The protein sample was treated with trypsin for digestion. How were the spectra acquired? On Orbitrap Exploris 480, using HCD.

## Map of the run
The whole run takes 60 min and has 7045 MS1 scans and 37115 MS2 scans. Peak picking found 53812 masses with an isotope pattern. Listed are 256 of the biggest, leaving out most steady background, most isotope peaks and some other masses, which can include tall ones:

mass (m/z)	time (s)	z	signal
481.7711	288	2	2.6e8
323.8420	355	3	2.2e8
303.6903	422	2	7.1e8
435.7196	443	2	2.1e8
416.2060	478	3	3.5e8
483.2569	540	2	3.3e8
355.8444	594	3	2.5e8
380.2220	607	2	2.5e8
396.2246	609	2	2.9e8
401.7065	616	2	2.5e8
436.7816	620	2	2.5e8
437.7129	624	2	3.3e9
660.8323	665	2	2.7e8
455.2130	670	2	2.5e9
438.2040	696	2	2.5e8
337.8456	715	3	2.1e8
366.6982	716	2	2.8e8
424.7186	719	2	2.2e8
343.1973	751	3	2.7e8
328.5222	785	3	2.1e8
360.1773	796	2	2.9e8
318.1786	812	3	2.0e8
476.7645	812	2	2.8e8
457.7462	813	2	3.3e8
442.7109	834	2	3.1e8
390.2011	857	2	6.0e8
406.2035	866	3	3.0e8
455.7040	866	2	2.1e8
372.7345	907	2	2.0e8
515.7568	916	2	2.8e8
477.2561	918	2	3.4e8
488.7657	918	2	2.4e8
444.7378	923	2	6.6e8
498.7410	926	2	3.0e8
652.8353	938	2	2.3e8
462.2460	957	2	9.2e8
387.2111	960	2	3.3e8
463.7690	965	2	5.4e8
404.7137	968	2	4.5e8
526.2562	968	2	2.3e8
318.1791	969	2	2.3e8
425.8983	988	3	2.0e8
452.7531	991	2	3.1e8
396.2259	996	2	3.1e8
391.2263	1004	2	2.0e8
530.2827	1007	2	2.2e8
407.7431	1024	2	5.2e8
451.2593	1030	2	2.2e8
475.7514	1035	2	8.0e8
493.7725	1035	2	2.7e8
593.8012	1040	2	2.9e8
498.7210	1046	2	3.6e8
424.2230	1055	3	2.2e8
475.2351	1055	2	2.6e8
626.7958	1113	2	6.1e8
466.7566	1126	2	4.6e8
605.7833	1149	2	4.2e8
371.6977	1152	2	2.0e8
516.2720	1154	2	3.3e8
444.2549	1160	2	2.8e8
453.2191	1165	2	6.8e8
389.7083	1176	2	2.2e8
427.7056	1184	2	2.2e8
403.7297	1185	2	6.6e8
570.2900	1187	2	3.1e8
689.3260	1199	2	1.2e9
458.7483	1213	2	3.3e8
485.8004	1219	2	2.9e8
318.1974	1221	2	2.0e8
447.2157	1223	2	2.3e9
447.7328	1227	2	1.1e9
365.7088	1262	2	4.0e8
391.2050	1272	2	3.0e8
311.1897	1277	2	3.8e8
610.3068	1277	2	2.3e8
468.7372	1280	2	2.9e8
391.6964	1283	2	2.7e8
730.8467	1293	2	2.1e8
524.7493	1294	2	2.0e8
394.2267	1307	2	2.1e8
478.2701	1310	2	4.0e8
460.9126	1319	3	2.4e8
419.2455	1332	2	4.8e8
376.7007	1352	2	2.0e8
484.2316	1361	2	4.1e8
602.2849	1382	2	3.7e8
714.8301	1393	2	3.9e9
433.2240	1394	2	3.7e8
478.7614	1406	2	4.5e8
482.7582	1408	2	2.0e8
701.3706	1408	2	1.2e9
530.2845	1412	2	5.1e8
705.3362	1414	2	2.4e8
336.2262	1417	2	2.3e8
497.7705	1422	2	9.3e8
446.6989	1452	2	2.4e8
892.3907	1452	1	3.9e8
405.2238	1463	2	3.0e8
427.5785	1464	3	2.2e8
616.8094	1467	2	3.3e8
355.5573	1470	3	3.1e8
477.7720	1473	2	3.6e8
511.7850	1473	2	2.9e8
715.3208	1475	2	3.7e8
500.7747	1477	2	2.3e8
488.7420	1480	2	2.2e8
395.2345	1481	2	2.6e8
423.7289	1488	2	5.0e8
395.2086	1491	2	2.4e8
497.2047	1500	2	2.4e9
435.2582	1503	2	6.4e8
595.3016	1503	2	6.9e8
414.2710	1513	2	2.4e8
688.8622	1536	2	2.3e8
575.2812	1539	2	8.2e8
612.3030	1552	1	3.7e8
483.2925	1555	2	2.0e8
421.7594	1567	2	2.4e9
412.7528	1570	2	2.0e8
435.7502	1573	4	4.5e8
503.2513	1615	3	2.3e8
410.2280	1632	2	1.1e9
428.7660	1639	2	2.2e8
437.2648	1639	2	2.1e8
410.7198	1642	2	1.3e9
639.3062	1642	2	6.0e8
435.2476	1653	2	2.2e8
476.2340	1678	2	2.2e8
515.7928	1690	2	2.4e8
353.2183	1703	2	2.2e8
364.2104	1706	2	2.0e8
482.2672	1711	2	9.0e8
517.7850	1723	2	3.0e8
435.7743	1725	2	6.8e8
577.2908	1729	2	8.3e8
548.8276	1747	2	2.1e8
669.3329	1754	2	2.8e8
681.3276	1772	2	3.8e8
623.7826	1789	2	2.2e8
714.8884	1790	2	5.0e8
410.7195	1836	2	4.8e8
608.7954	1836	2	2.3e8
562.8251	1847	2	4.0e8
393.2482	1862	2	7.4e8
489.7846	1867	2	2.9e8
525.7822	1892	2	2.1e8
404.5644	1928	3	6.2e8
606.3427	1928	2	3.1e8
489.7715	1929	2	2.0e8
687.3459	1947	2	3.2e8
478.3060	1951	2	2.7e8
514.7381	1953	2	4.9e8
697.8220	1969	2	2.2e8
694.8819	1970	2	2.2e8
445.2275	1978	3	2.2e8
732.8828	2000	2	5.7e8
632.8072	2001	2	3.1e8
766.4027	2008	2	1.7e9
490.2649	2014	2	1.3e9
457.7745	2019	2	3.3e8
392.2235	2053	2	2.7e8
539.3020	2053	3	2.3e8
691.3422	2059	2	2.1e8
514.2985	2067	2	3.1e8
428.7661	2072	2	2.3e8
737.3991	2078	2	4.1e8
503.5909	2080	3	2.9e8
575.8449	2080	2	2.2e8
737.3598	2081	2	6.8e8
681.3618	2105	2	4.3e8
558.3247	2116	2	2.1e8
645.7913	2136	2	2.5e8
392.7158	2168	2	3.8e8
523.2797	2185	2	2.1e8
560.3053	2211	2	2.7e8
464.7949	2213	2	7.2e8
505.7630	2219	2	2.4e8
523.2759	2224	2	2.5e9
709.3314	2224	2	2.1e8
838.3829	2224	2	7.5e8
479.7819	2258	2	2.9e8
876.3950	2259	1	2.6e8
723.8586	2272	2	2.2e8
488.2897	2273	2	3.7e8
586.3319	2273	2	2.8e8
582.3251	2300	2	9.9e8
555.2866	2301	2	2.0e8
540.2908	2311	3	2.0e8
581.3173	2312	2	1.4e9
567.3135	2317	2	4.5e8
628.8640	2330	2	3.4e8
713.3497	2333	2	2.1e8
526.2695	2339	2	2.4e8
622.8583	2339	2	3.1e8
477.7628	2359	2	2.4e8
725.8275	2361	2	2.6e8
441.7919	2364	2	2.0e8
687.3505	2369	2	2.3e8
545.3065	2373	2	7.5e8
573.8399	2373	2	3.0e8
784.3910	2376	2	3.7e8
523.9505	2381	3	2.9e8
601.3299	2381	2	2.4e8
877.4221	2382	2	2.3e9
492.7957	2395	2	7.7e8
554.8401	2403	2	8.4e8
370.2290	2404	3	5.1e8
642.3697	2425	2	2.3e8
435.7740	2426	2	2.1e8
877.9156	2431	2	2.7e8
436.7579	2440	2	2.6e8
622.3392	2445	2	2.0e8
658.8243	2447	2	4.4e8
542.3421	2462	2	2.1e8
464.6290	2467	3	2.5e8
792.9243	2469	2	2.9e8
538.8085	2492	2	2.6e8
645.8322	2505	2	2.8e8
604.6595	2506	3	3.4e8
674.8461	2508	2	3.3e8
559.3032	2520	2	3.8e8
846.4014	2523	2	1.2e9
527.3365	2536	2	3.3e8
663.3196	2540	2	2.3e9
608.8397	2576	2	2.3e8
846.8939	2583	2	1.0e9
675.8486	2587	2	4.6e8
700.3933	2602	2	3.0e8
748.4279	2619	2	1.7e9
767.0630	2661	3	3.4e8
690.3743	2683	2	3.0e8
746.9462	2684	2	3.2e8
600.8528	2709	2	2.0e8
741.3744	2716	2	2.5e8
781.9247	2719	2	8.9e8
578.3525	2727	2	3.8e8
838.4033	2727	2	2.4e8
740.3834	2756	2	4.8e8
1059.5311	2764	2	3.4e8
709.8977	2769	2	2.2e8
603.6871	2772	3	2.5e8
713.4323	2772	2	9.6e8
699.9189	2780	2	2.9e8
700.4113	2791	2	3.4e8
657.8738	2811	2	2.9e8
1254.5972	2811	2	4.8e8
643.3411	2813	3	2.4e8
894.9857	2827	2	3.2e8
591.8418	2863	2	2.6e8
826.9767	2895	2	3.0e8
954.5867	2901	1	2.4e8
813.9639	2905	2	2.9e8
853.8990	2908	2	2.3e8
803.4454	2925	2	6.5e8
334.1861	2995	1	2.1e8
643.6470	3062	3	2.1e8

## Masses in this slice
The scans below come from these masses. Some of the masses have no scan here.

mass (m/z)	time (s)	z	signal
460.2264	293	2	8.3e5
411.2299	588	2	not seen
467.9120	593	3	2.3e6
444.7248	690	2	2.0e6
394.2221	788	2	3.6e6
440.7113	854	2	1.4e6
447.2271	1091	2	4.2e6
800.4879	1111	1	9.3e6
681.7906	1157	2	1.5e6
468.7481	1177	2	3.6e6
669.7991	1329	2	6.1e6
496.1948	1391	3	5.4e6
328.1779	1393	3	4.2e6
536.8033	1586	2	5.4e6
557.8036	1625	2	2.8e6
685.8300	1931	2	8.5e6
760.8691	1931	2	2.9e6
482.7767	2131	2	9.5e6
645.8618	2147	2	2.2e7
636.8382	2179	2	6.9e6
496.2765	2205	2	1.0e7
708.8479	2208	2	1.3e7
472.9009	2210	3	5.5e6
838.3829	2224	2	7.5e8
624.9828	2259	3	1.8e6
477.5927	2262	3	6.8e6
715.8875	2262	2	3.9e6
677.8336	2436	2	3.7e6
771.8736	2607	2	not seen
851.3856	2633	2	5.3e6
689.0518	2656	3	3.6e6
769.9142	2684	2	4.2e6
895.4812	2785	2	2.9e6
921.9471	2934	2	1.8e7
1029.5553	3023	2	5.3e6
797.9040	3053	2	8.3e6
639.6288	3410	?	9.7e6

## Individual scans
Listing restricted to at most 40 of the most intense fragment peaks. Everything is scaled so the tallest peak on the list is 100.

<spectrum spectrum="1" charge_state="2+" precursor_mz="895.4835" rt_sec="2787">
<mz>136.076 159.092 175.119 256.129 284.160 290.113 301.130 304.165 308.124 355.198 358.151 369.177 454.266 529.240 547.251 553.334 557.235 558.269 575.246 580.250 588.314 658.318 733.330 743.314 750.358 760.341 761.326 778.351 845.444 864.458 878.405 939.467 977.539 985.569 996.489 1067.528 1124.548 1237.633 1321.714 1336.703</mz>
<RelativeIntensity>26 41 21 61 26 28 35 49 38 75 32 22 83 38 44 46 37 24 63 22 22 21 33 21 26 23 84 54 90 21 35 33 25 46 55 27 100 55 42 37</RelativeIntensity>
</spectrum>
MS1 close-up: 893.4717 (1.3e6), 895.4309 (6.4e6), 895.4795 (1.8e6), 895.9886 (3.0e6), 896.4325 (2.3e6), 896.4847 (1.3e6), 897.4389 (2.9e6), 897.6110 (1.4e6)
Peptide call: (+26)-TQVVVLGAGPAGYSAAFR (prob. 85%)
Peak labels: 1124.548 [y12], 454.266 [b4], 355.198 [b3], 256.129 [b2], 996.489 [y10], 1237.633 [y13], 553.334 [b5], 547.251 [internal PAGYSA], 308.124 [internal GYS], 1336.703 [y14], 939.467 [y9], 290.113 [internal GYS-H2O], 1067.528 [y11], 136.076 [Imm-Y], 175.119 [y1]

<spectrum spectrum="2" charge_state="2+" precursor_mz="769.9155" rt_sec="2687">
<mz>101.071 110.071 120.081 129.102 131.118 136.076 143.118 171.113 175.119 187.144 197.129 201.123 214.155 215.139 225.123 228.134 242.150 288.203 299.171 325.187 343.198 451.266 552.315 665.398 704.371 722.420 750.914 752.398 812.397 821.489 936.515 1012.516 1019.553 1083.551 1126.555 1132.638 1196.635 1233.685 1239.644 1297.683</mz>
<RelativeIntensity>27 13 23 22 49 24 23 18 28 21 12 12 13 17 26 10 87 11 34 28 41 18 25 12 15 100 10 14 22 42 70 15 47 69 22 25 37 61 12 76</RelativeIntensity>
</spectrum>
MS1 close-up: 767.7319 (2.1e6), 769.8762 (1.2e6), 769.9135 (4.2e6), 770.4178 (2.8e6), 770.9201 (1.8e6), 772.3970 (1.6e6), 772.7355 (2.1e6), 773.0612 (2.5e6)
Peptide call: LQTLM(ox)DVGLTYIR (prob. 99%)
Peak labels: 722.420 [y6], 242.150 [b2], 1297.683 [y11], 936.515 [y8], 1083.551 [y9], 1233.685 [y11-CH4SO], 1019.553 [y9-CH4SO], 821.489 [y7], 343.198 [b3], 1196.635 [y10], 175.119 [y1], 325.187 [b3-H2O], 101.071 [Imm-Q], 225.123 [b2-NH3], 1132.638 [y10-CH4SO], 552.315 [y4], 136.076 [Imm-Y], 187.144 [internal TL-CO], 451.266 [y3], 215.139 [internal TL], 704.371 [y12-H2O++], 214.155 [a2], 197.129 [internal TL-H2O], 665.398 [y5], 288.203 [y2]
Likely also present: AVQLNSLSGFC(cam)LTK (2+, m/z 769.40): 171.113 [b2], 299.171 [b3], 812.397 [y7], 1012.516 [y9], 1126.555 [y10], 1239.644 [y11]

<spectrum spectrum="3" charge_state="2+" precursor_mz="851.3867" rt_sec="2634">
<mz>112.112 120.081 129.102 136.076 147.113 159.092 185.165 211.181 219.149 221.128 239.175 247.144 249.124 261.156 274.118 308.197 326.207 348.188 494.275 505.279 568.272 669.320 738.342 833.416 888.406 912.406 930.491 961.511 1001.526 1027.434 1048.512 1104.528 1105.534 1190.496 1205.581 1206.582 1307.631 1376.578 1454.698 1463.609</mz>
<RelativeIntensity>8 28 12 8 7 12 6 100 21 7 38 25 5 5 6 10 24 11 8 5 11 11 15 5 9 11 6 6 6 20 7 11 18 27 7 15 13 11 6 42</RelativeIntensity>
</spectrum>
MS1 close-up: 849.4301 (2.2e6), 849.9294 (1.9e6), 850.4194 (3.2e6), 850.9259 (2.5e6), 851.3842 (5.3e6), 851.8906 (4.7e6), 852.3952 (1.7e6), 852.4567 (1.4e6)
Peptide call: (+26)-LVSWYDNETGYSNK (prob. 75%)
Peak labels: 211.181 [a2], 1463.609 [y12], 239.175 [b2], 1190.496 [y10], 326.207 [b3], 1027.434 [y9], 129.102 [y1-H2O], 159.092 [Imm-W], 912.406 [y8], 348.188 [y3], 669.320 [y6], 1376.578 [y11], 568.272 [y5], 308.197 [b3-H2O], 136.076 [Imm-Y], 112.112 [a1], 494.275 [b4-H2O], 147.113 [y1], 274.118 [internal SW], 261.156 [y2]

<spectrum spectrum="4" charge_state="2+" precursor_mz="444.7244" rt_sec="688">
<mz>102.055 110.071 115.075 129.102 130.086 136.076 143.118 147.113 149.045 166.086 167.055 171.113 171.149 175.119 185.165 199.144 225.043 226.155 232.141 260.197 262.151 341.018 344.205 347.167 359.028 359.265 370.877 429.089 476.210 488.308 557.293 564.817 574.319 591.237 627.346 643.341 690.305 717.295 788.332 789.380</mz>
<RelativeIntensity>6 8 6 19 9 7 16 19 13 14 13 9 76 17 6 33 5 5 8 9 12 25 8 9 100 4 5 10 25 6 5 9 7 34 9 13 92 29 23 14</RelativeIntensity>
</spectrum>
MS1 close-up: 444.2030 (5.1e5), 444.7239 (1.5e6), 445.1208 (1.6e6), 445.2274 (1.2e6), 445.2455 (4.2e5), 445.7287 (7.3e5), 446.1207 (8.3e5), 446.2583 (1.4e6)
Peptide call: VVVDEGDR (prob. 99%)
Peak labels: 690.305 [y6], 171.149 [a2], 591.237 [y5], 199.144 [b2], 476.210 [y4], 175.119 [y1], 789.380 [y7], 347.167 [y3], 102.055 [Imm-E]

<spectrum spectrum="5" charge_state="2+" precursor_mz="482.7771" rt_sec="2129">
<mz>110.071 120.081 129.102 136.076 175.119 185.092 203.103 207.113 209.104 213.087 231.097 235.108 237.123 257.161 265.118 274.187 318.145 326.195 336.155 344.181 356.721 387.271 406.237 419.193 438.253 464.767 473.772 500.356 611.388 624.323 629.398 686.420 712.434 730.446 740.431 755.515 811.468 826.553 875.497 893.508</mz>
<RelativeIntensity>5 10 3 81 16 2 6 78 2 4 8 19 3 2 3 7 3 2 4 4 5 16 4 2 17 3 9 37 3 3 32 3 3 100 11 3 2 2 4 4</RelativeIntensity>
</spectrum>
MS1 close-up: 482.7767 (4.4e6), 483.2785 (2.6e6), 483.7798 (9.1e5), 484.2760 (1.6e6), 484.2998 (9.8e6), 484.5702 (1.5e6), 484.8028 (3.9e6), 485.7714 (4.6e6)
Peptide call: AYTELLVR (prob. 99%)
Peak labels: 730.446 [y6], 136.076 [Imm-Y], 207.113 [a2], 500.356 [y4], 629.398 [y5], 235.108 [b2], 438.253 [y7-H2O++], 387.271 [y3], 175.119 [y1], 473.772 [precursor-H2O++], 231.097 [internal TE], 274.187 [y2], 203.103 [internal TE-CO], 356.721 [y6-H2O++], 344.181 [internal TEL], 893.508 [y7], 213.087 [internal TE-H2O], 875.497 [y7-H2O], 336.155 [b3], 265.118 [internal YT], 237.123 [internal YT-CO], 318.145 [b3-H2O], 712.434 [y6-H2O], 611.388 [y5-H2O], 257.161 [y2-NH3]

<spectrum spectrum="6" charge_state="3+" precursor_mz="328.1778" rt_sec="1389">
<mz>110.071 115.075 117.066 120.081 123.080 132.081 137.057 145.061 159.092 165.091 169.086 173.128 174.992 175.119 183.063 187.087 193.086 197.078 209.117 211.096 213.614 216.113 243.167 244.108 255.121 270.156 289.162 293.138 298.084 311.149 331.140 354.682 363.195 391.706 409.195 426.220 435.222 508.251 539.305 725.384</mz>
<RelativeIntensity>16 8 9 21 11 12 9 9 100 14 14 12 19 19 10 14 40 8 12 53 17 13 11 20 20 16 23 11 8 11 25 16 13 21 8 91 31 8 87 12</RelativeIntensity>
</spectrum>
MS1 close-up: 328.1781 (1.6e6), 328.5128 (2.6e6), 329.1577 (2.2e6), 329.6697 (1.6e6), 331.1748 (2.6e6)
Peptide call: LSGWLHNR (prob. 99%)
Peak labels: 159.092 [Imm-W], 426.220 [y3], 539.305 [y4], 435.222 [y7++], 331.140 [internal SGW], 289.162 [y2], 391.706 [y6++], 244.108 [internal GW], 175.119 [y1], 213.614 [y3++], 110.071 [Imm-H], 270.156 [y4++], 354.682 [y5-NH3++], 216.113 [internal GW-CO], 363.195 [y5++], 173.128 [a2], 725.384 [y5], 145.061 [internal SG], 117.066 [internal SG-CO], 409.195 [y3-NH3]

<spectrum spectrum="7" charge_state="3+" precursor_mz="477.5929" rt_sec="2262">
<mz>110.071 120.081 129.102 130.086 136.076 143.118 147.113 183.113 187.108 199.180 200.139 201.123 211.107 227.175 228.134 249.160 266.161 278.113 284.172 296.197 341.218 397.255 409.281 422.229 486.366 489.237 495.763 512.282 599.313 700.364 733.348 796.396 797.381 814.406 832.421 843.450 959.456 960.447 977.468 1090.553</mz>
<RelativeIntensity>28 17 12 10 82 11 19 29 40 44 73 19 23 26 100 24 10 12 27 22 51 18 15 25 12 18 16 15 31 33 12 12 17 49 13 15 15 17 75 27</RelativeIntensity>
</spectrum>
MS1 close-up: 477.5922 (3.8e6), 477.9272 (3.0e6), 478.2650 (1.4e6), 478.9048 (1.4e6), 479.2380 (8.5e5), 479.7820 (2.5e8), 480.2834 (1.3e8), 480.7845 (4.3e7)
Peptide call: INLLYNTSDLHK (prob. 99%)
Peak labels: 228.134 [b2], 136.076 [Imm-Y], 977.468 [y8], 200.139 [a2], 341.218 [b3], 814.406 [y7], 199.180 [internal LL-CO], 700.364 [y6], 599.313 [y5], 110.071 [Imm-H], 284.172 [y2], 1090.553 [y9], 227.175 [internal LL], 211.107 [b2-NH3], 147.113 [y1], 489.237 [y8++], 397.255 [y3], 797.381 [y7-NH3], 960.447 [y8-NH3], 512.282 [y4], 959.456 [y8-H2O], 796.396 [y7-H2O], 278.113 [internal YN], 129.102 [y1-H2O], 130.086 [y1-NH3], 266.161 [y2-H2O]

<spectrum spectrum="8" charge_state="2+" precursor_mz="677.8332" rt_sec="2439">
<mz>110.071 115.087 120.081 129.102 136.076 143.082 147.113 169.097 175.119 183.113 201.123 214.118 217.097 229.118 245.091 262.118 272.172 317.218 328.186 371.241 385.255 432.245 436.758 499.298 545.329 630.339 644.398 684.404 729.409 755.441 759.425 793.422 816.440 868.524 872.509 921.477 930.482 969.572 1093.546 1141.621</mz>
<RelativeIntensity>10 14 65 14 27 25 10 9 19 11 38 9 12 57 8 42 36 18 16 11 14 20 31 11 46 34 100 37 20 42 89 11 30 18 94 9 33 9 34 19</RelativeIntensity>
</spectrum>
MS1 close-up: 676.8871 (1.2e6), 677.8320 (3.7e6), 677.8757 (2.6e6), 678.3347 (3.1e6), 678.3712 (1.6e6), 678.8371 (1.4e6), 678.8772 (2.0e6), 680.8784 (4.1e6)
Peptide call: FNYNSVMQVPR (prob. 99%)
Peak labels: 120.081 [Imm-F], 262.118 [b2], 272.172 [y2], 1093.546 [y9], 630.339 [y5], 930.482 [y8], 816.440 [y7], 136.076 [Imm-Y], 729.409 [y6], 175.119 [y1], 371.241 [y3], 499.298 [y4], 245.091 [b2-NH3]

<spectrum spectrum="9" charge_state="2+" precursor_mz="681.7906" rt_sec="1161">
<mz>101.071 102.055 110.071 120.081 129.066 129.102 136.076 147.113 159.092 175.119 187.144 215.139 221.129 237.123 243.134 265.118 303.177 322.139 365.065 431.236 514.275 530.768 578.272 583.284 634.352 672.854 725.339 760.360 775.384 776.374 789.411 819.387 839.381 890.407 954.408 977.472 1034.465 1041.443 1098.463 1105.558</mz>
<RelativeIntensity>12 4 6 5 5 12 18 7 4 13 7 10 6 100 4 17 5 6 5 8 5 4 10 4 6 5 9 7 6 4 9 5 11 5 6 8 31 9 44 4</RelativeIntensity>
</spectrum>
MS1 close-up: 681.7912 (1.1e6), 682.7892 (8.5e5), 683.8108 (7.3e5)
Peptide call: TYGSDNFM(ox)QQR (prob. 99%)
Peak labels: 237.123 [a2], 1098.463 [y9], 1034.465 [y9-CH4SO], 136.076 [Imm-Y], 265.118 [b2], 175.119 [y1], 101.071 [Imm-Q], 839.381 [y6], 578.272 [y4], 725.339 [y5], 1041.443 [y8], 431.236 [y3], 954.408 [y7], 775.384 [y6-CH4SO], 322.139 [b3], 890.407 [y7-CH4SO], 303.177 [y2], 514.275 [y4-CH4SO], 120.081 [Imm-F]

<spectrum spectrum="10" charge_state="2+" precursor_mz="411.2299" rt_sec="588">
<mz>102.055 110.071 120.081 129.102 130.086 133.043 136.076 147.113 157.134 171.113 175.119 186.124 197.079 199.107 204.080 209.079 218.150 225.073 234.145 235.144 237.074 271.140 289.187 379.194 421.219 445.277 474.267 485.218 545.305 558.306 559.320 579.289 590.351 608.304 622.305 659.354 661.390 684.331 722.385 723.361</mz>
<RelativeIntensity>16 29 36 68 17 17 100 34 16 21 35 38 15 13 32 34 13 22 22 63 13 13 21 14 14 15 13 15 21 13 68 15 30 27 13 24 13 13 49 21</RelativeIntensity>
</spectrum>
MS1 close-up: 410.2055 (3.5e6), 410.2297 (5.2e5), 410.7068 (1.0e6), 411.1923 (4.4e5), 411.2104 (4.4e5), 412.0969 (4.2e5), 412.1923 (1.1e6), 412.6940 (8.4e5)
Peptide call: VYNGVAAK (prob. 95%)
Peak labels: 136.076 [Imm-Y], 129.102 [y1-H2O], 559.320 [y6], 235.144 [a2], 722.385 [y7], 147.113 [y1], 289.187 [y3], 130.086 [y1-NH3], 445.277 [y5], 218.150 [y2], 271.140 [internal NGV]

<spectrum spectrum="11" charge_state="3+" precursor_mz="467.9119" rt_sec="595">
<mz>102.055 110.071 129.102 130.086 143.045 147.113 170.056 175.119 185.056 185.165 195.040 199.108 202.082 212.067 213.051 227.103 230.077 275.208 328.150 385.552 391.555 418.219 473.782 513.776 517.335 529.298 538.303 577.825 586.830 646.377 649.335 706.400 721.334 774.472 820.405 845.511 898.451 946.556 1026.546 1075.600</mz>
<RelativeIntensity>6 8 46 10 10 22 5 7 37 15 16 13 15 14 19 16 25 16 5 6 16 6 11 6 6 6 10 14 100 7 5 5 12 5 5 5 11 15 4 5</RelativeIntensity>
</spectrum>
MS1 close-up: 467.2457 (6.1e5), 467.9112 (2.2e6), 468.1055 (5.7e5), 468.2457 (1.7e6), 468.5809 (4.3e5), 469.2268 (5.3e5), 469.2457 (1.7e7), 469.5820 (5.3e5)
Peptide call: DNPETAKEIEKK (prob. 99%)
Peak labels: 586.830 [y10++], 129.102 [y1-H2O], 230.077 [b2], 147.113 [y1], 213.051 [b2-NH3], 275.208 [y2], 391.555 [y10+++], 227.103 [internal PE], 946.556 [y8], 202.082 [a2], 577.825 [y10-H2O++], 212.067 [b2-H2O], 199.108 [internal PE-CO], 473.782 [y8++], 130.086 [y1-NH3], 538.303 [y9++], 646.377 [y5], 102.055 [Imm-E], 517.335 [y4], 529.298 [y9-H2O++], 328.150 [internal PET], 1075.600 [y9], 845.511 [y7], 774.472 [y6]

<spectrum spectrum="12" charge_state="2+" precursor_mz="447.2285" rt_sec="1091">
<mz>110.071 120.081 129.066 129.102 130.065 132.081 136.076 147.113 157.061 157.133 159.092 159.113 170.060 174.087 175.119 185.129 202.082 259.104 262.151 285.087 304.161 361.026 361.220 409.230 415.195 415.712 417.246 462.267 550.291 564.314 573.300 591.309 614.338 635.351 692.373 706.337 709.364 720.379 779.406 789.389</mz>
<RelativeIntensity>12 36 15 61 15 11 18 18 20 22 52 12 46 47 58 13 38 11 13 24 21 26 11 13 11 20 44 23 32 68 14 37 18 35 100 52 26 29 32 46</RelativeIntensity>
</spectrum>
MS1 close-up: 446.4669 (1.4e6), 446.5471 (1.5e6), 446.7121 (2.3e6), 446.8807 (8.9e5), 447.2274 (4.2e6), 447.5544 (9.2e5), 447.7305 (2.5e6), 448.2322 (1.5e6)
Peptide call: NSGAFIER (prob. 99%)
Peak labels: 692.373 [y6], 564.314 [y4], 175.119 [y1], 174.087 [a2], 417.246 [y3], 202.082 [b2], 120.081 [Imm-F], 635.351 [y5], 779.406 [y7], 304.161 [y2], 129.066 [internal GA], 259.104 [b3]

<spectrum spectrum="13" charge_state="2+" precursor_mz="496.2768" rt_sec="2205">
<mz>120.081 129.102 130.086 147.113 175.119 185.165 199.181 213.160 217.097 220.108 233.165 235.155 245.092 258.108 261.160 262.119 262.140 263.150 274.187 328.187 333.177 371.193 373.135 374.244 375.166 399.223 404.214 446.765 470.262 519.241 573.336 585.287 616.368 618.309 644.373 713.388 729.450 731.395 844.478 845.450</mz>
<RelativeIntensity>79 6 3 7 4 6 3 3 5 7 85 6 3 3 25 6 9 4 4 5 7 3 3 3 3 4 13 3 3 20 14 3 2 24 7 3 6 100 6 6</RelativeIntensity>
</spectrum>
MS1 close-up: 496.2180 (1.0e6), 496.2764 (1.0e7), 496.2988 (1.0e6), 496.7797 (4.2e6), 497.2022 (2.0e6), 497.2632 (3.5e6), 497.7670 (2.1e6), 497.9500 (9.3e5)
Peptide call: FILVDAADK (prob. 99%)
Peak labels: 731.395 [y7], 233.165 [a2], 120.081 [Imm-F], 261.160 [b2], 618.309 [y6], 519.241 [y5], 404.214 [y4], 262.140 [y2], 147.113 [y1], 333.177 [y3], 844.478 [y8], 185.165 [internal LV-CO], 129.102 [y1-H2O], 328.187 [internal LVD], 399.223 [internal LVDA], 258.108 [internal DAA], 373.135 [internal DAAD], 130.086 [y1-NH3], 213.160 [internal LV], 713.388 [y7-H2O], 374.244 [b3]

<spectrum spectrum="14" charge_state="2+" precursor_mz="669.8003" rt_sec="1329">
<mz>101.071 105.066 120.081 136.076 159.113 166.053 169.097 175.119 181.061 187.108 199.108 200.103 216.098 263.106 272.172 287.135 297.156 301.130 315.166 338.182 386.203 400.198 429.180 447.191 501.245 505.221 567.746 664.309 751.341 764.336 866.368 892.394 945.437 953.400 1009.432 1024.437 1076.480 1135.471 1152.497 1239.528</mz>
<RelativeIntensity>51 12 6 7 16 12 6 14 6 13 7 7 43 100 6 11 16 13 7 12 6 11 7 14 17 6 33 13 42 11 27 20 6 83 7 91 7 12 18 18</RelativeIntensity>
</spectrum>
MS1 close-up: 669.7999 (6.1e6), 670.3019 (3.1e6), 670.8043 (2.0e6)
Peptide call: VSQASDSYYYR (prob. 99%)
Peak labels: 1024.437 [y8], 953.400 [y7], 101.071 [Imm-Q], 216.098 [internal SQ], 751.341 [y5], 567.746 [y9-H2O++], 866.368 [y6], 1239.528 [y10], 1152.497 [y9], 501.245 [y3], 297.156 [b3-H2O], 159.113 [a2], 175.119 [y1], 664.309 [y4], 187.108 [b2], 1135.471 [y9-NH3], 338.182 [y2], 287.135 [internal SQA], 136.076 [Imm-Y], 315.166 [b3], 200.103 [internal QA], 386.203 [b4], 169.097 [b2-H2O]

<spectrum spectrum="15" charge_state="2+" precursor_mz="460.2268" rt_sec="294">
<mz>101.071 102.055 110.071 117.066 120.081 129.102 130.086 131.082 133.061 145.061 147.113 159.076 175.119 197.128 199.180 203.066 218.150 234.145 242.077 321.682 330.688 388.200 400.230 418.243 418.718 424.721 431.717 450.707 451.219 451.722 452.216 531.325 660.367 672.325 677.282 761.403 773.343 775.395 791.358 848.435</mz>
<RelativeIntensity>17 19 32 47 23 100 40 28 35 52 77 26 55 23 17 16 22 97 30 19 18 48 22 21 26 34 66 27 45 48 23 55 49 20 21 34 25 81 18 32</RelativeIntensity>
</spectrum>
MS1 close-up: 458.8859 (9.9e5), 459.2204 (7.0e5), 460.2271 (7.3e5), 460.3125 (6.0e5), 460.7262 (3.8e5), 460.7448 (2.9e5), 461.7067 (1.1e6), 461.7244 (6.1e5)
Peptide call: GSDELRDK (prob. 99%)
Peak labels: 129.102 [y1-H2O], 775.395 [y6], 147.113 [y1], 431.717 [y7++], 531.325 [y4], 145.061 [b2], 660.367 [y5], 451.722 [precursor-H2O++ isotope], 388.200 [y6++], 117.066 [a2], 451.219 [precursor-H2O++], 130.086 [y1-NH3], 242.077 [b3-H2O], 773.343 [b7], 400.230 [y3-H2O], 418.243 [y3], 102.055 [Imm-E], 321.682 [y5-H2O++], 330.688 [y5++], 203.066 [internal SD]

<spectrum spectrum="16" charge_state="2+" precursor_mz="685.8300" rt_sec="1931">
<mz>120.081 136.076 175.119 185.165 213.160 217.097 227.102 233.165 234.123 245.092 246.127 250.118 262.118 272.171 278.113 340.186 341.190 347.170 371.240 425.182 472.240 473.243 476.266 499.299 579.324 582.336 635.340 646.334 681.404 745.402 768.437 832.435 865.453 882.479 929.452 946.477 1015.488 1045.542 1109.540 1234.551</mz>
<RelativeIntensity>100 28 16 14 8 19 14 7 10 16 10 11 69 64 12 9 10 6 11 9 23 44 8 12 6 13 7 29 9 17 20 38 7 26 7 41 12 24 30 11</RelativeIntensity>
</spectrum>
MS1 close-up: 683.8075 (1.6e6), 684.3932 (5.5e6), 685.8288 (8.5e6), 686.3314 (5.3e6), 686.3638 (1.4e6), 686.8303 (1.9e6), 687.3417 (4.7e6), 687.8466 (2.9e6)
Against scan 8, this peptide measures about 15.99 Da heavier. The peaks in common include scan 8's b2, y1, y2, y3 and y4. Moved by the same mass: scan 8's y5 to 646.334, y6 to 745.402, y7 to 832.435, y8 to 946.477, y9 to 1109.540.
Peptide call: FNYNSVM(ox)QVPR (prob. 99%)
Peak labels: 120.081 [Imm-F], 262.118 [b2], 272.171 [y2], 946.477 [y8], 832.435 [y7], 1109.540 [y9], 646.334 [y5], 136.076 [Imm-Y], 882.479 [y8-CH4SO], 1045.542 [y9-CH4SO], 768.437 [y7-CH4SO], 745.402 [y6], 175.119 [y1], 245.092 [b2-NH3], 582.336 [y5-CH4SO], 278.113 [internal NY], 499.299 [y4], 250.118 [internal NY-CO], 371.240 [y3], 234.123 [a2], 681.404 [y6-CH4SO], 425.182 [b3], 929.452 [y8-NH3]

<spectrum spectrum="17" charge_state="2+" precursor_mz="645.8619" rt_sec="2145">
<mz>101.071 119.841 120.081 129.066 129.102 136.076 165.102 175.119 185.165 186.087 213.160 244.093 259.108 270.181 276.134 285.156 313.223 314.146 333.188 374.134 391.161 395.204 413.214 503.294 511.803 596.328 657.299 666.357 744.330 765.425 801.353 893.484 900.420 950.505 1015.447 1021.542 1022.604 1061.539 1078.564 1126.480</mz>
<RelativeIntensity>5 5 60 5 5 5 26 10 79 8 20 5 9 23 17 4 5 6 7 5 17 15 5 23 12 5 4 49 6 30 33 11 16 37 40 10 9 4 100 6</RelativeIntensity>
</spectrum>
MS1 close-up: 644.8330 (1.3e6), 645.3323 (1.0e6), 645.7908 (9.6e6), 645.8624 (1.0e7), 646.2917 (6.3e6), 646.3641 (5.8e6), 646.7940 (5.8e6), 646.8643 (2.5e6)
Peptide call: VIGAGQVYGLSAR (prob. 99%)
Peak labels: 1078.564 [y11], 185.165 [a2], 666.357 [y6], 950.505 [y9], 765.425 [y7], 503.294 [y5], 270.181 [b3], 213.160 [b2], 893.484 [y8], 1021.542 [y10], 175.119 [y1], 186.087 [internal GQ], 333.188 [y3], 314.146 [internal GAGQ], 101.071 [Imm-Q], 596.328 [y12++], 129.066 [internal GA], 136.076 [Imm-Y], 1061.539 [y11-NH3], 285.156 [internal GQV]
Likely also present: FQDVGSFDYGR (2+, m/z 645.79): 276.134 [b2], 391.161 [b3], 395.204 [y3], 657.299 [y5], 744.330 [y6], 801.353 [y7], 900.420 [y8], 1015.447 [y9]

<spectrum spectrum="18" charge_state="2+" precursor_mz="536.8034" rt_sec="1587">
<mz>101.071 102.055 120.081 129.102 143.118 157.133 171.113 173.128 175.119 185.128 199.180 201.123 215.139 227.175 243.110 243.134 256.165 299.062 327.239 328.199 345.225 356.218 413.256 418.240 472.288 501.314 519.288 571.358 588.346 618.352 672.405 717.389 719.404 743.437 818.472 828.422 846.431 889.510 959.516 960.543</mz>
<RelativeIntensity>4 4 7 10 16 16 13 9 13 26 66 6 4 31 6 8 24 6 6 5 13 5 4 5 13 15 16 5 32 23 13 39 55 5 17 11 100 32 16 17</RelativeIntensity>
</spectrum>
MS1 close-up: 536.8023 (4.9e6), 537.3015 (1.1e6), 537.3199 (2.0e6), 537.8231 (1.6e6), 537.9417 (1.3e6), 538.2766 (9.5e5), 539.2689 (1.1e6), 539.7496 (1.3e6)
Peptide call: LLEESGVAVR (prob. 99%)
Peak labels: 846.431 [y8], 199.180 [a2], 717.389 [y7], 588.346 [y6], 227.175 [b2], 959.516 [y9], 143.118 [internal VA-CO], 501.314 [y5], 175.119 [y1], 171.113 [internal VA], 345.225 [y3], 828.422 [y8-H2O], 243.134 [internal LE], 328.199 [y3-NH3], 356.218 [b3], 215.139 [internal LE-CO], 102.055 [Imm-E]

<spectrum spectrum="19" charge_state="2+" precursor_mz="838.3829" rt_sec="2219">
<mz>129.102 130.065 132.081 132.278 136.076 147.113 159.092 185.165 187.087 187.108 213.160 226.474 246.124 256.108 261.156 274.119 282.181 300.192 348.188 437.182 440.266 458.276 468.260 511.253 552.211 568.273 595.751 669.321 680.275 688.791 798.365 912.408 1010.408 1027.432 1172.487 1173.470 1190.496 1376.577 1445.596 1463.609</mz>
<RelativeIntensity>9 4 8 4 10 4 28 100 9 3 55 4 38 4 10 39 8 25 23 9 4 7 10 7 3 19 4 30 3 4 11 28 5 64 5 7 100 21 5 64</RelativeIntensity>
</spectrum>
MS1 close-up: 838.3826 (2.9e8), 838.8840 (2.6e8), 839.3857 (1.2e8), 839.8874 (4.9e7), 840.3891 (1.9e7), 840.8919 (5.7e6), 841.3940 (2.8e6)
Peptide call: LVSWYDNETGYSNK (prob. 99%)
Peak labels: 1190.496 [y10], 185.165 [a2], 1463.609 [y12], 1027.432 [y9], 213.160 [b2], 274.119 [internal SW], 246.124 [internal SW-CO], 669.321 [y6], 159.092 [Imm-W], 912.408 [y8], 300.192 [b3], 348.188 [y3], 1376.577 [y11], 568.273 [y5], 798.365 [y7], 136.076 [Imm-Y], 261.156 [y2], 468.260 [b4-H2O], 129.102 [y1-H2O], 437.182 [internal SWY], 282.181 [b3-H2O], 511.253 [y4], 1173.470 [y10-NH3], 1172.487 [y10-H2O], 1445.596 [y12-H2O], 1010.408 [y9-NH3], 147.113 [y1], 688.791 [y11++], 595.751 [y10++], 256.108 [internal SW-H2O], 552.211 [internal SWYD], 187.108 [internal VS], 680.275 [y11-NH3++]

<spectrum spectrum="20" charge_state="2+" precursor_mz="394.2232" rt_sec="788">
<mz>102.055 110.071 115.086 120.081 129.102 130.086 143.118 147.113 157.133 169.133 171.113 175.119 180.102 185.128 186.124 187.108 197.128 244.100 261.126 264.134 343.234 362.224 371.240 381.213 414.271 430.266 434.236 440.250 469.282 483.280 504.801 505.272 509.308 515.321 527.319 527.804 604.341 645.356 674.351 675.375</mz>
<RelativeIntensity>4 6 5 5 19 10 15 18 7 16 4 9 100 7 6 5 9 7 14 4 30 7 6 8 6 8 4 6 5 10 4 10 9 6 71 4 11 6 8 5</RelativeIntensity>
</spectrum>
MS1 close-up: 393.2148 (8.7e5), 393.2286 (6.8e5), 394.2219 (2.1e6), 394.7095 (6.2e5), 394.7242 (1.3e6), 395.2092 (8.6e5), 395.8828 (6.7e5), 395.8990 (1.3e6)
Peptide call: LM(ox)PSPVK (prob. 99%)
Peak labels: 527.319 [y5], 343.234 [y3], 129.102 [y1-H2O], 147.113 [y1], 261.126 [b2], 130.086 [y1-NH3], 197.128 [b2-CH4SO], 509.308 [y5-H2O], 430.266 [y4], 381.213 [b4-CH4SO], 674.351 [y6], 362.224 [precursor-CH4SO++]

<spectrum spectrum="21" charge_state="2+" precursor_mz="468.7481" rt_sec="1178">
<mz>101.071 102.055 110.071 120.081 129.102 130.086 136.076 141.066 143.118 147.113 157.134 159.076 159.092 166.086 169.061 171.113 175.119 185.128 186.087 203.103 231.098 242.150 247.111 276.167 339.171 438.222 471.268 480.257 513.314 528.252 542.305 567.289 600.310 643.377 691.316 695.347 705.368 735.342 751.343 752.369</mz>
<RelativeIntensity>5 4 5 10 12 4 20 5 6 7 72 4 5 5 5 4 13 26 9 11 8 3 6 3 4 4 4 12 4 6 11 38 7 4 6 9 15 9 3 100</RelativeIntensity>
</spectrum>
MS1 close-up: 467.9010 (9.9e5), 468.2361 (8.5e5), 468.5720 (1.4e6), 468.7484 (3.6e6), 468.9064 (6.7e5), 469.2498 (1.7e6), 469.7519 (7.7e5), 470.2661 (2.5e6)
Peptide call: ALGQSGFTR (prob. 99%)
Peak labels: 752.369 [y7], 157.134 [a2], 567.289 [y5], 185.128 [b2], 175.119 [y1], 480.257 [y4], 120.081 [Imm-F], 735.342 [y7-NH3], 695.347 [y6], 186.087 [internal GQ], 143.118 [internal LG-CO], 101.071 [Imm-Q], 339.171 [y6-H2O++], 171.113 [internal LG], 242.150 [b3], 276.167 [y2]

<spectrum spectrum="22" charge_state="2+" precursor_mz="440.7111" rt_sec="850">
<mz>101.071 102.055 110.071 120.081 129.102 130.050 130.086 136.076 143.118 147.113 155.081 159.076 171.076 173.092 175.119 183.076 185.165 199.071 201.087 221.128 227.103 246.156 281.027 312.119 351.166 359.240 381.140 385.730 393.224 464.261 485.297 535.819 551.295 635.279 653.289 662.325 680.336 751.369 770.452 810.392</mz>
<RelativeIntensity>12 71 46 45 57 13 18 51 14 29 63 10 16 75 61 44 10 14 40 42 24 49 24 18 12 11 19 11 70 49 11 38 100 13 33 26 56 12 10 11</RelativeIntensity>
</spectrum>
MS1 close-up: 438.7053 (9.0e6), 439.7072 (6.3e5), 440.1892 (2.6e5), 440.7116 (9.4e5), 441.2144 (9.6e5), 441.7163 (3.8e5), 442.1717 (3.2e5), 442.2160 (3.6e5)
Peptide call: EAESAFAR (prob. 99%)
Peak labels: 551.295 [y5], 173.092 [a2], 102.055 [a1], 393.224 [y3], 175.119 [y1], 680.336 [y6], 246.156 [y2], 464.261 [y4], 120.081 [Imm-F], 183.076 [b2-H2O], 201.087 [b2], 662.325 [y6-H2O], 312.119 [b3-H2O], 751.369 [y7], 159.076 [internal SA]

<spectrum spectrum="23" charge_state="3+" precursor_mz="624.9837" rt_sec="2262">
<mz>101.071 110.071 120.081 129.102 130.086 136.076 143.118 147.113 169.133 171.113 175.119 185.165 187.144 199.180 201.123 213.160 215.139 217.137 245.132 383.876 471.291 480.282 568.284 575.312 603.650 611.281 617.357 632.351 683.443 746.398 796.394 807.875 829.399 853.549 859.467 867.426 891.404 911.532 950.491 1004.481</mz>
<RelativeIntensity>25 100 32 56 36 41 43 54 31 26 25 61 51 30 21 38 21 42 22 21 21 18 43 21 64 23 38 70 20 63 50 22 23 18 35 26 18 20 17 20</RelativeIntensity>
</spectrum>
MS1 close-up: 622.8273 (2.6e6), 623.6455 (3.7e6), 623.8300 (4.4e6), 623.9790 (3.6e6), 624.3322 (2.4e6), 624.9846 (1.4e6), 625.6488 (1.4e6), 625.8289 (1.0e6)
Peptide call: GREPQLDAM(ox)LEHYGIK (prob. 90%)
Peak labels: 110.071 [Imm-H], 603.650 [precursor-CH4SO+++], 129.102 [y1-H2O], 147.113 [y1], 796.394 [b7], 568.284 [b5], 136.076 [Imm-Y], 130.086 [y1-NH3], 859.467 [y7], 867.426 [b8], 101.071 [Imm-Q], 480.282 [y4]

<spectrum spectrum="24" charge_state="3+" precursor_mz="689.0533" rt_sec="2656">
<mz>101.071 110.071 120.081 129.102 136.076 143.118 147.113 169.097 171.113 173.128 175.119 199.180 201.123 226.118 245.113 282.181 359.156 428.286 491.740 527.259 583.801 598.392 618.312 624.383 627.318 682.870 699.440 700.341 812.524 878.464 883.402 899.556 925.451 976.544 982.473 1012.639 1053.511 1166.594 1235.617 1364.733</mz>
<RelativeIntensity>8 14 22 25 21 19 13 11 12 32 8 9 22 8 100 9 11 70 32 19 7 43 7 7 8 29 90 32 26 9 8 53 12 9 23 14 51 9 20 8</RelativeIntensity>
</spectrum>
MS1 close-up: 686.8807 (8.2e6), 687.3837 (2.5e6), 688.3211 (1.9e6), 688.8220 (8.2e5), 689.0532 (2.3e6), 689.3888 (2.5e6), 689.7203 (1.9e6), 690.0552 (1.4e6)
Peptide call: AVAYHGTPQGALSITGLPALK (prob. 99%)
Peak labels: 699.440 [y7], 428.286 [y4], 899.556 [y9], 1053.511 [b11], 598.392 [y6], 173.128 [internal LS-CO], 700.341 [b7], 491.740 [b10++], 812.524 [y8], 129.102 [y1-H2O], 982.473 [b10], 201.123 [internal LS], 136.076 [Imm-Y], 1235.617 [b13-H2O], 143.118 [a2], 527.259 [b11++], 110.071 [Imm-H], 1012.639 [y10], 147.113 [y1], 925.451 [b9], 171.113 [b2], 169.097 [internal PA], 1166.594 [b12], 282.181 [internal LPA], 226.118 [internal PQ], 101.071 [Imm-Q], 627.318 [b13++], 583.801 [b12++], 618.312 [b13-H2O++]

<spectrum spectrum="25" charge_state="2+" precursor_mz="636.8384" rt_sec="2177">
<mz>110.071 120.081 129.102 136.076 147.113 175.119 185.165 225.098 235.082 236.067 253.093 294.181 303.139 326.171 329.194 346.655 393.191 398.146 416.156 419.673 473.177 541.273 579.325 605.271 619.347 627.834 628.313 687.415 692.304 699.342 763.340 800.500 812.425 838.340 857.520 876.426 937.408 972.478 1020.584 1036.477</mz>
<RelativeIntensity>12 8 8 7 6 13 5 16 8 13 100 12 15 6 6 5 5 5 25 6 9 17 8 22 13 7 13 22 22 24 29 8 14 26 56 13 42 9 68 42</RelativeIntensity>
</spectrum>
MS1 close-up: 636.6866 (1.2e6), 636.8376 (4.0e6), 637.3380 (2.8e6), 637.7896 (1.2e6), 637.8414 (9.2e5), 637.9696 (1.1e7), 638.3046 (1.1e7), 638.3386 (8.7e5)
Peptide call: DHYGITQLVAR (prob. 99%)
Peak labels: 253.093 [b2], 1020.584 [y9], 857.520 [y8], 416.156 [b3], 687.415 [y6], 541.273 [b10-NH3++], 225.098 [a2], 175.119 [y1], 110.071 [Imm-H], 473.177 [b4], 235.082 [b2-H2O], 579.325 [y10++], 800.500 [y7], 136.076 [Imm-Y], 627.834 [precursor-H2O++], 398.146 [b3-H2O]

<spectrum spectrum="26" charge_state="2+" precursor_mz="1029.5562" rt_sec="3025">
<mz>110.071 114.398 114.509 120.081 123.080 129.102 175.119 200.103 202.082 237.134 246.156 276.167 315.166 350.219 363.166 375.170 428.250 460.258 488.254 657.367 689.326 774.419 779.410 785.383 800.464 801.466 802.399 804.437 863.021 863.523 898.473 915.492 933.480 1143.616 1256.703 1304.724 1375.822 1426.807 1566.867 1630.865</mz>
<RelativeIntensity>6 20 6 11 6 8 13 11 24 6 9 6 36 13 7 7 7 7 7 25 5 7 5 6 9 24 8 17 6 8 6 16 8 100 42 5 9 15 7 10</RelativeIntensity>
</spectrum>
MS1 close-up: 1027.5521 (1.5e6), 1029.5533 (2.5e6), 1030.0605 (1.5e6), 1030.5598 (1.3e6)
Peptide call: SNLIGM(ox)GILPLEFPQGVTR (prob. 99%)
Peak labels: 1143.616 [y10], 1256.703 [y11], 315.166 [b3], 657.367 [y6], 202.082 [b2], 804.437 [y7], 915.492 [b9], 1426.807 [y13], 175.119 [y1], 120.081 [Imm-F], 1630.865 [y15], 933.480 [y8], 1566.867 [y15-CH4SO], 375.170 [internal IGM(ox)G], 428.250 [b4], 785.383 [b8-NH3], 276.167 [y2], 898.473 [b9-NH3], 689.326 [b7]

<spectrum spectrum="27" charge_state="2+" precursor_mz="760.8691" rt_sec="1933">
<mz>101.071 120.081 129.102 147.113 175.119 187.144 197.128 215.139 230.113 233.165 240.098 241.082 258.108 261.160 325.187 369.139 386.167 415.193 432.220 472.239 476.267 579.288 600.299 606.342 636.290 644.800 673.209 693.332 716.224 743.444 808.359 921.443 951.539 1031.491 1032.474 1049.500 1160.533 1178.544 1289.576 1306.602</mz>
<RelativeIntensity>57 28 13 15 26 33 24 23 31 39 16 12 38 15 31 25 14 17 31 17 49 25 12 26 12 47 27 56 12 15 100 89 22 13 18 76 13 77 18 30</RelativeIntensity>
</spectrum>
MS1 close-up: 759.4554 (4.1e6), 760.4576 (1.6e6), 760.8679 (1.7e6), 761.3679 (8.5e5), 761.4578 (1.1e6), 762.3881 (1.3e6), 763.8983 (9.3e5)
Peptide call: LTQEQLDNFRQE (prob. 99%)
Peak labels: 808.359 [y6], 921.443 [y7], 1178.544 [y9], 1049.500 [y8], 101.071 [Imm-Q], 693.332 [y5], 644.800 [y10-H2O++], 258.108 [y2-H2O], 187.144 [a2], 432.220 [y3], 230.113 [internal TQ], 325.187 [b3-H2O], 1306.602 [y10], 120.081 [Imm-F], 579.288 [y4], 197.128 [b2-H2O], 215.139 [b2], 1289.576 [y10-NH3], 1032.474 [y8-NH3], 415.193 [y3-NH3], 472.239 [b4], 386.167 [internal QEQ], 1031.491 [y8-H2O], 1160.533 [y9-H2O], 600.299 [b5]

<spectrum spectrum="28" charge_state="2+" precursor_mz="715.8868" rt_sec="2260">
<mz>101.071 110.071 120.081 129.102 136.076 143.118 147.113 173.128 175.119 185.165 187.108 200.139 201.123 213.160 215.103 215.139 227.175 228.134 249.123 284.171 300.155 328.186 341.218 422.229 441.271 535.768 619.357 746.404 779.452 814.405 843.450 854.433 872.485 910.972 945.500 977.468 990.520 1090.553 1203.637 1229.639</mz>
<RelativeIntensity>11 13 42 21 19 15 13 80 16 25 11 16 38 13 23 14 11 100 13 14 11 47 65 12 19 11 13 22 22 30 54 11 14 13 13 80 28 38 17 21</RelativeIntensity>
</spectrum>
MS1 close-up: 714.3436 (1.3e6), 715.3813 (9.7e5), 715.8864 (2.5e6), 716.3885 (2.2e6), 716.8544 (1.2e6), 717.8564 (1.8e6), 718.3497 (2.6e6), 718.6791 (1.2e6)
The same neutral mass as scan 7, at another charge and at about the same time. Shared peaks include scan 7's b2, b3, y1, y2, y7, y8 and y9.
Peptide call: INLLYNTSDLHK (prob. 99%)
Peak labels: 228.134 [b2], 977.468 [y8], 341.218 [b3], 1090.553 [y9], 814.405 [y7], 129.102 [y1-H2O], 136.076 [Imm-Y], 1203.637 [y10], 200.139 [a2], 284.171 [y2], 147.113 [y1], 110.071 [Imm-H]

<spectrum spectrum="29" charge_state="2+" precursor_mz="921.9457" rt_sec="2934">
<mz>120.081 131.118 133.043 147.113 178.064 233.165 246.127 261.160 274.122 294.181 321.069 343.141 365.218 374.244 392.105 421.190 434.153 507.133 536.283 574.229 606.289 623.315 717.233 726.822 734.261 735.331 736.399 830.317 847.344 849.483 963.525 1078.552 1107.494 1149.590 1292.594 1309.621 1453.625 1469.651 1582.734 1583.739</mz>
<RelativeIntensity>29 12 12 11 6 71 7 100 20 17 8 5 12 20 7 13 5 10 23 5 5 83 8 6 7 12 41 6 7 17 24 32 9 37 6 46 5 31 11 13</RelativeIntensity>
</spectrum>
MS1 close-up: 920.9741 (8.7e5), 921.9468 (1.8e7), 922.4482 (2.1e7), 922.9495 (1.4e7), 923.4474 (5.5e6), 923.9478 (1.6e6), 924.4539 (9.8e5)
Peptide call: LFLC(cam)C(cam)ADNLISGNAFK (prob. 99%)
Peak labels: 261.160 [b2], 623.315 [y6], 233.165 [a2], 1309.621 [y12], 736.399 [y7], 1149.590 [y11], 1078.552 [y10], 1469.651 [y13], 120.081 [Imm-F], 963.525 [y9], 536.283 [y5], 374.244 [b3], 274.122 [internal LC(cam)], 294.181 [y2], 849.483 [y8], 421.190 [internal FLC(cam)], 1583.739 [y14 isotope], 133.043 [Imm-C(cam)], 735.331 [y13++], 365.218 [y3], 147.113 [y1], 1582.734 [y14], 507.133 [internal C(cam)C(cam)AD], 1107.494 [b9], 321.069 [internal C(cam)C(cam)], 392.105 [internal C(cam)C(cam)A], 246.127 [internal LC(cam)-CO], 1292.594 [y12-NH3], 726.822 [y13-NH3++], 434.153 [internal LC(cam)C(cam)], 606.289 [y6-NH3]

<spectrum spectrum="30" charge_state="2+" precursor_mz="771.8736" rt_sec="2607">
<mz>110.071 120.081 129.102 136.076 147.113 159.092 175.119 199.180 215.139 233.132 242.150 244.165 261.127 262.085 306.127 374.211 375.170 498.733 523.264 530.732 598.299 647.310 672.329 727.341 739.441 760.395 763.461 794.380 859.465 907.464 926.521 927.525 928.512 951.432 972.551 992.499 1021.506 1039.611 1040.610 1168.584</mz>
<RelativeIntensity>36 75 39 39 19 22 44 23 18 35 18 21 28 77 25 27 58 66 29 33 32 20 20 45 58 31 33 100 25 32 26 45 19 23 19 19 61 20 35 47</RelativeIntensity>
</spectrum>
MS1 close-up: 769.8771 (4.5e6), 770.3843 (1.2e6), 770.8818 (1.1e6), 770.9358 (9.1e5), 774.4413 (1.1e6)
Peptide call: M(ox)NLFNIGVDGQYR (prob. 99%)
Peak labels: 794.380 [y7], 262.085 [b2], 120.081 [Imm-F], 1021.506 [y9], 375.170 [b3], 1168.584 [y10], 175.119 [y1], 136.076 [Imm-Y], 907.464 [y8], 523.264 [y4]

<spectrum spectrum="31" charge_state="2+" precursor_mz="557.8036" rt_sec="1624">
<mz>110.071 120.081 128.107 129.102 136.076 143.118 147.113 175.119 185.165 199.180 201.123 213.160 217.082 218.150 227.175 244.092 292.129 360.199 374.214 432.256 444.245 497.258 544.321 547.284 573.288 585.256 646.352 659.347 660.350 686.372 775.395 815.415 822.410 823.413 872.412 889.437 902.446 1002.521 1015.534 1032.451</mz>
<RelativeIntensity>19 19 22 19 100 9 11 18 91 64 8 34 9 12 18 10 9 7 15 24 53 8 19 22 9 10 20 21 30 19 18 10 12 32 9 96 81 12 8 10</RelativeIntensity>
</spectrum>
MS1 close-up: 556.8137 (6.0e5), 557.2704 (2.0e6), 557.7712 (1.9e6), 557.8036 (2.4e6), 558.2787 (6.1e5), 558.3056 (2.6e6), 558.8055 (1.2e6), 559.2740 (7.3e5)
Peptide call: VLSELEPEAK (prob. 99%)
Peak labels: 185.165 [a2], 902.446 [y8], 444.245 [y4], 213.160 [b2], 686.372 [y6], 129.102 [y1-H2O], 218.150 [y2], 147.113 [y1], 815.415 [y7], 573.288 [y5], 1015.534 [y9], 201.123 [y2-NH3]
Likely also present: AGYYDGIGAAR (2+, m/z 557.27): 175.119 [y1], 292.129 [b3], 374.214 [y4], 544.321 [y6], 659.347 [y7], 822.410 [y8]

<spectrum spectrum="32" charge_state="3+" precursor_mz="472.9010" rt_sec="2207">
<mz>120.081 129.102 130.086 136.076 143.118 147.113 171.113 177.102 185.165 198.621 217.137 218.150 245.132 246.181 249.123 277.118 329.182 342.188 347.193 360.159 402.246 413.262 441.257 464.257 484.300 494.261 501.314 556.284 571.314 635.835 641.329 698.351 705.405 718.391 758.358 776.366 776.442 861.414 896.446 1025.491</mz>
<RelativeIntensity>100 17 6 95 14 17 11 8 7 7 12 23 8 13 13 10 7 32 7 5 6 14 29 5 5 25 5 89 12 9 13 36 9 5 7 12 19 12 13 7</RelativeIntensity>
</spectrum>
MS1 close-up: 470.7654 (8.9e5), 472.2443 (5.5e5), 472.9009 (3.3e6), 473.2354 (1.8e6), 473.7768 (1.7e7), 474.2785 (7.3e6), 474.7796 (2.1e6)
Peptide call: RANVDYGFFEAK (prob. 99%)
Peak labels: 120.081 [Imm-F], 136.076 [Imm-Y], 556.284 [b5], 698.351 [y6], 342.188 [b3], 441.257 [b4], 494.261 [y4], 218.150 [y2], 147.113 [y1], 129.102 [y1-H2O], 413.262 [a4], 641.329 [y5], 249.123 [internal FE-CO], 861.414 [y7], 776.366 [b7], 277.118 [internal FE], 329.182 [y3-H2O], 347.193 [y3], 758.358 [b7-H2O], 130.086 [y1-NH3]

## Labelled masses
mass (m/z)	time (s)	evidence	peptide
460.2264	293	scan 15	GSDELRDK
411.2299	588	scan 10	VYNGVAAK
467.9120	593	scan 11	DNPETAKEIEKK
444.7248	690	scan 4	VVVDEGDR
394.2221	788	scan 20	LM(ox)PSPVK
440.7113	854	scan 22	EAESAFAR
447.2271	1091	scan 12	NSGAFIER
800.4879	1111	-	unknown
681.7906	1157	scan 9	TYGSDNFM(ox)QQR
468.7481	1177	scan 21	ALGQSGFTR
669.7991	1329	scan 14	VSQASDSYYYR
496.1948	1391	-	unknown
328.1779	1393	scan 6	LSGWLHNR
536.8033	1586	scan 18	LLEESGVAVR
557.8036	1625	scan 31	VLSELEPEAK
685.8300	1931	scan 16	FNYNSVM(ox)QVPR
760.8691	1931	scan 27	LTQEQLDNFRQE
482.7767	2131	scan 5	AYTELLVR
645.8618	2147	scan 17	VIGAGQVYGLSAR
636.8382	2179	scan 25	DHYGITQLVAR
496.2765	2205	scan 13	FILVDAADK
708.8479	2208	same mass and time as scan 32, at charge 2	RANVDYGFFEAK
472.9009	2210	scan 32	RANVDYGFFEAK
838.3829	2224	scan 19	LVSWYDNETGYSNK
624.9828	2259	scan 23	GREPQLDAM(ox)LEHYGIK
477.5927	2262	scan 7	INLLYNTSDLHK
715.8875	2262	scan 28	INLLYNTSDLHK
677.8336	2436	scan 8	FNYNSVMQVPR
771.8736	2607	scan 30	M(ox)NLFNIGVDGQYR
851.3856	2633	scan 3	(+26)-LVSWYDNETGYSNK (uncertain)
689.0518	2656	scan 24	AVAYHGTPQGALSITGLPALK
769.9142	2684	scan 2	LQTLM(ox)DVGLTYIR
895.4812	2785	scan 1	(+26)-TQVVVLGAGPAGYSAAFR
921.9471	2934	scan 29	LFLC(cam)C(cam)ADNLISGNAFK
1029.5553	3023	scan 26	SNLIGM(ox)GILPLEFPQGVTR
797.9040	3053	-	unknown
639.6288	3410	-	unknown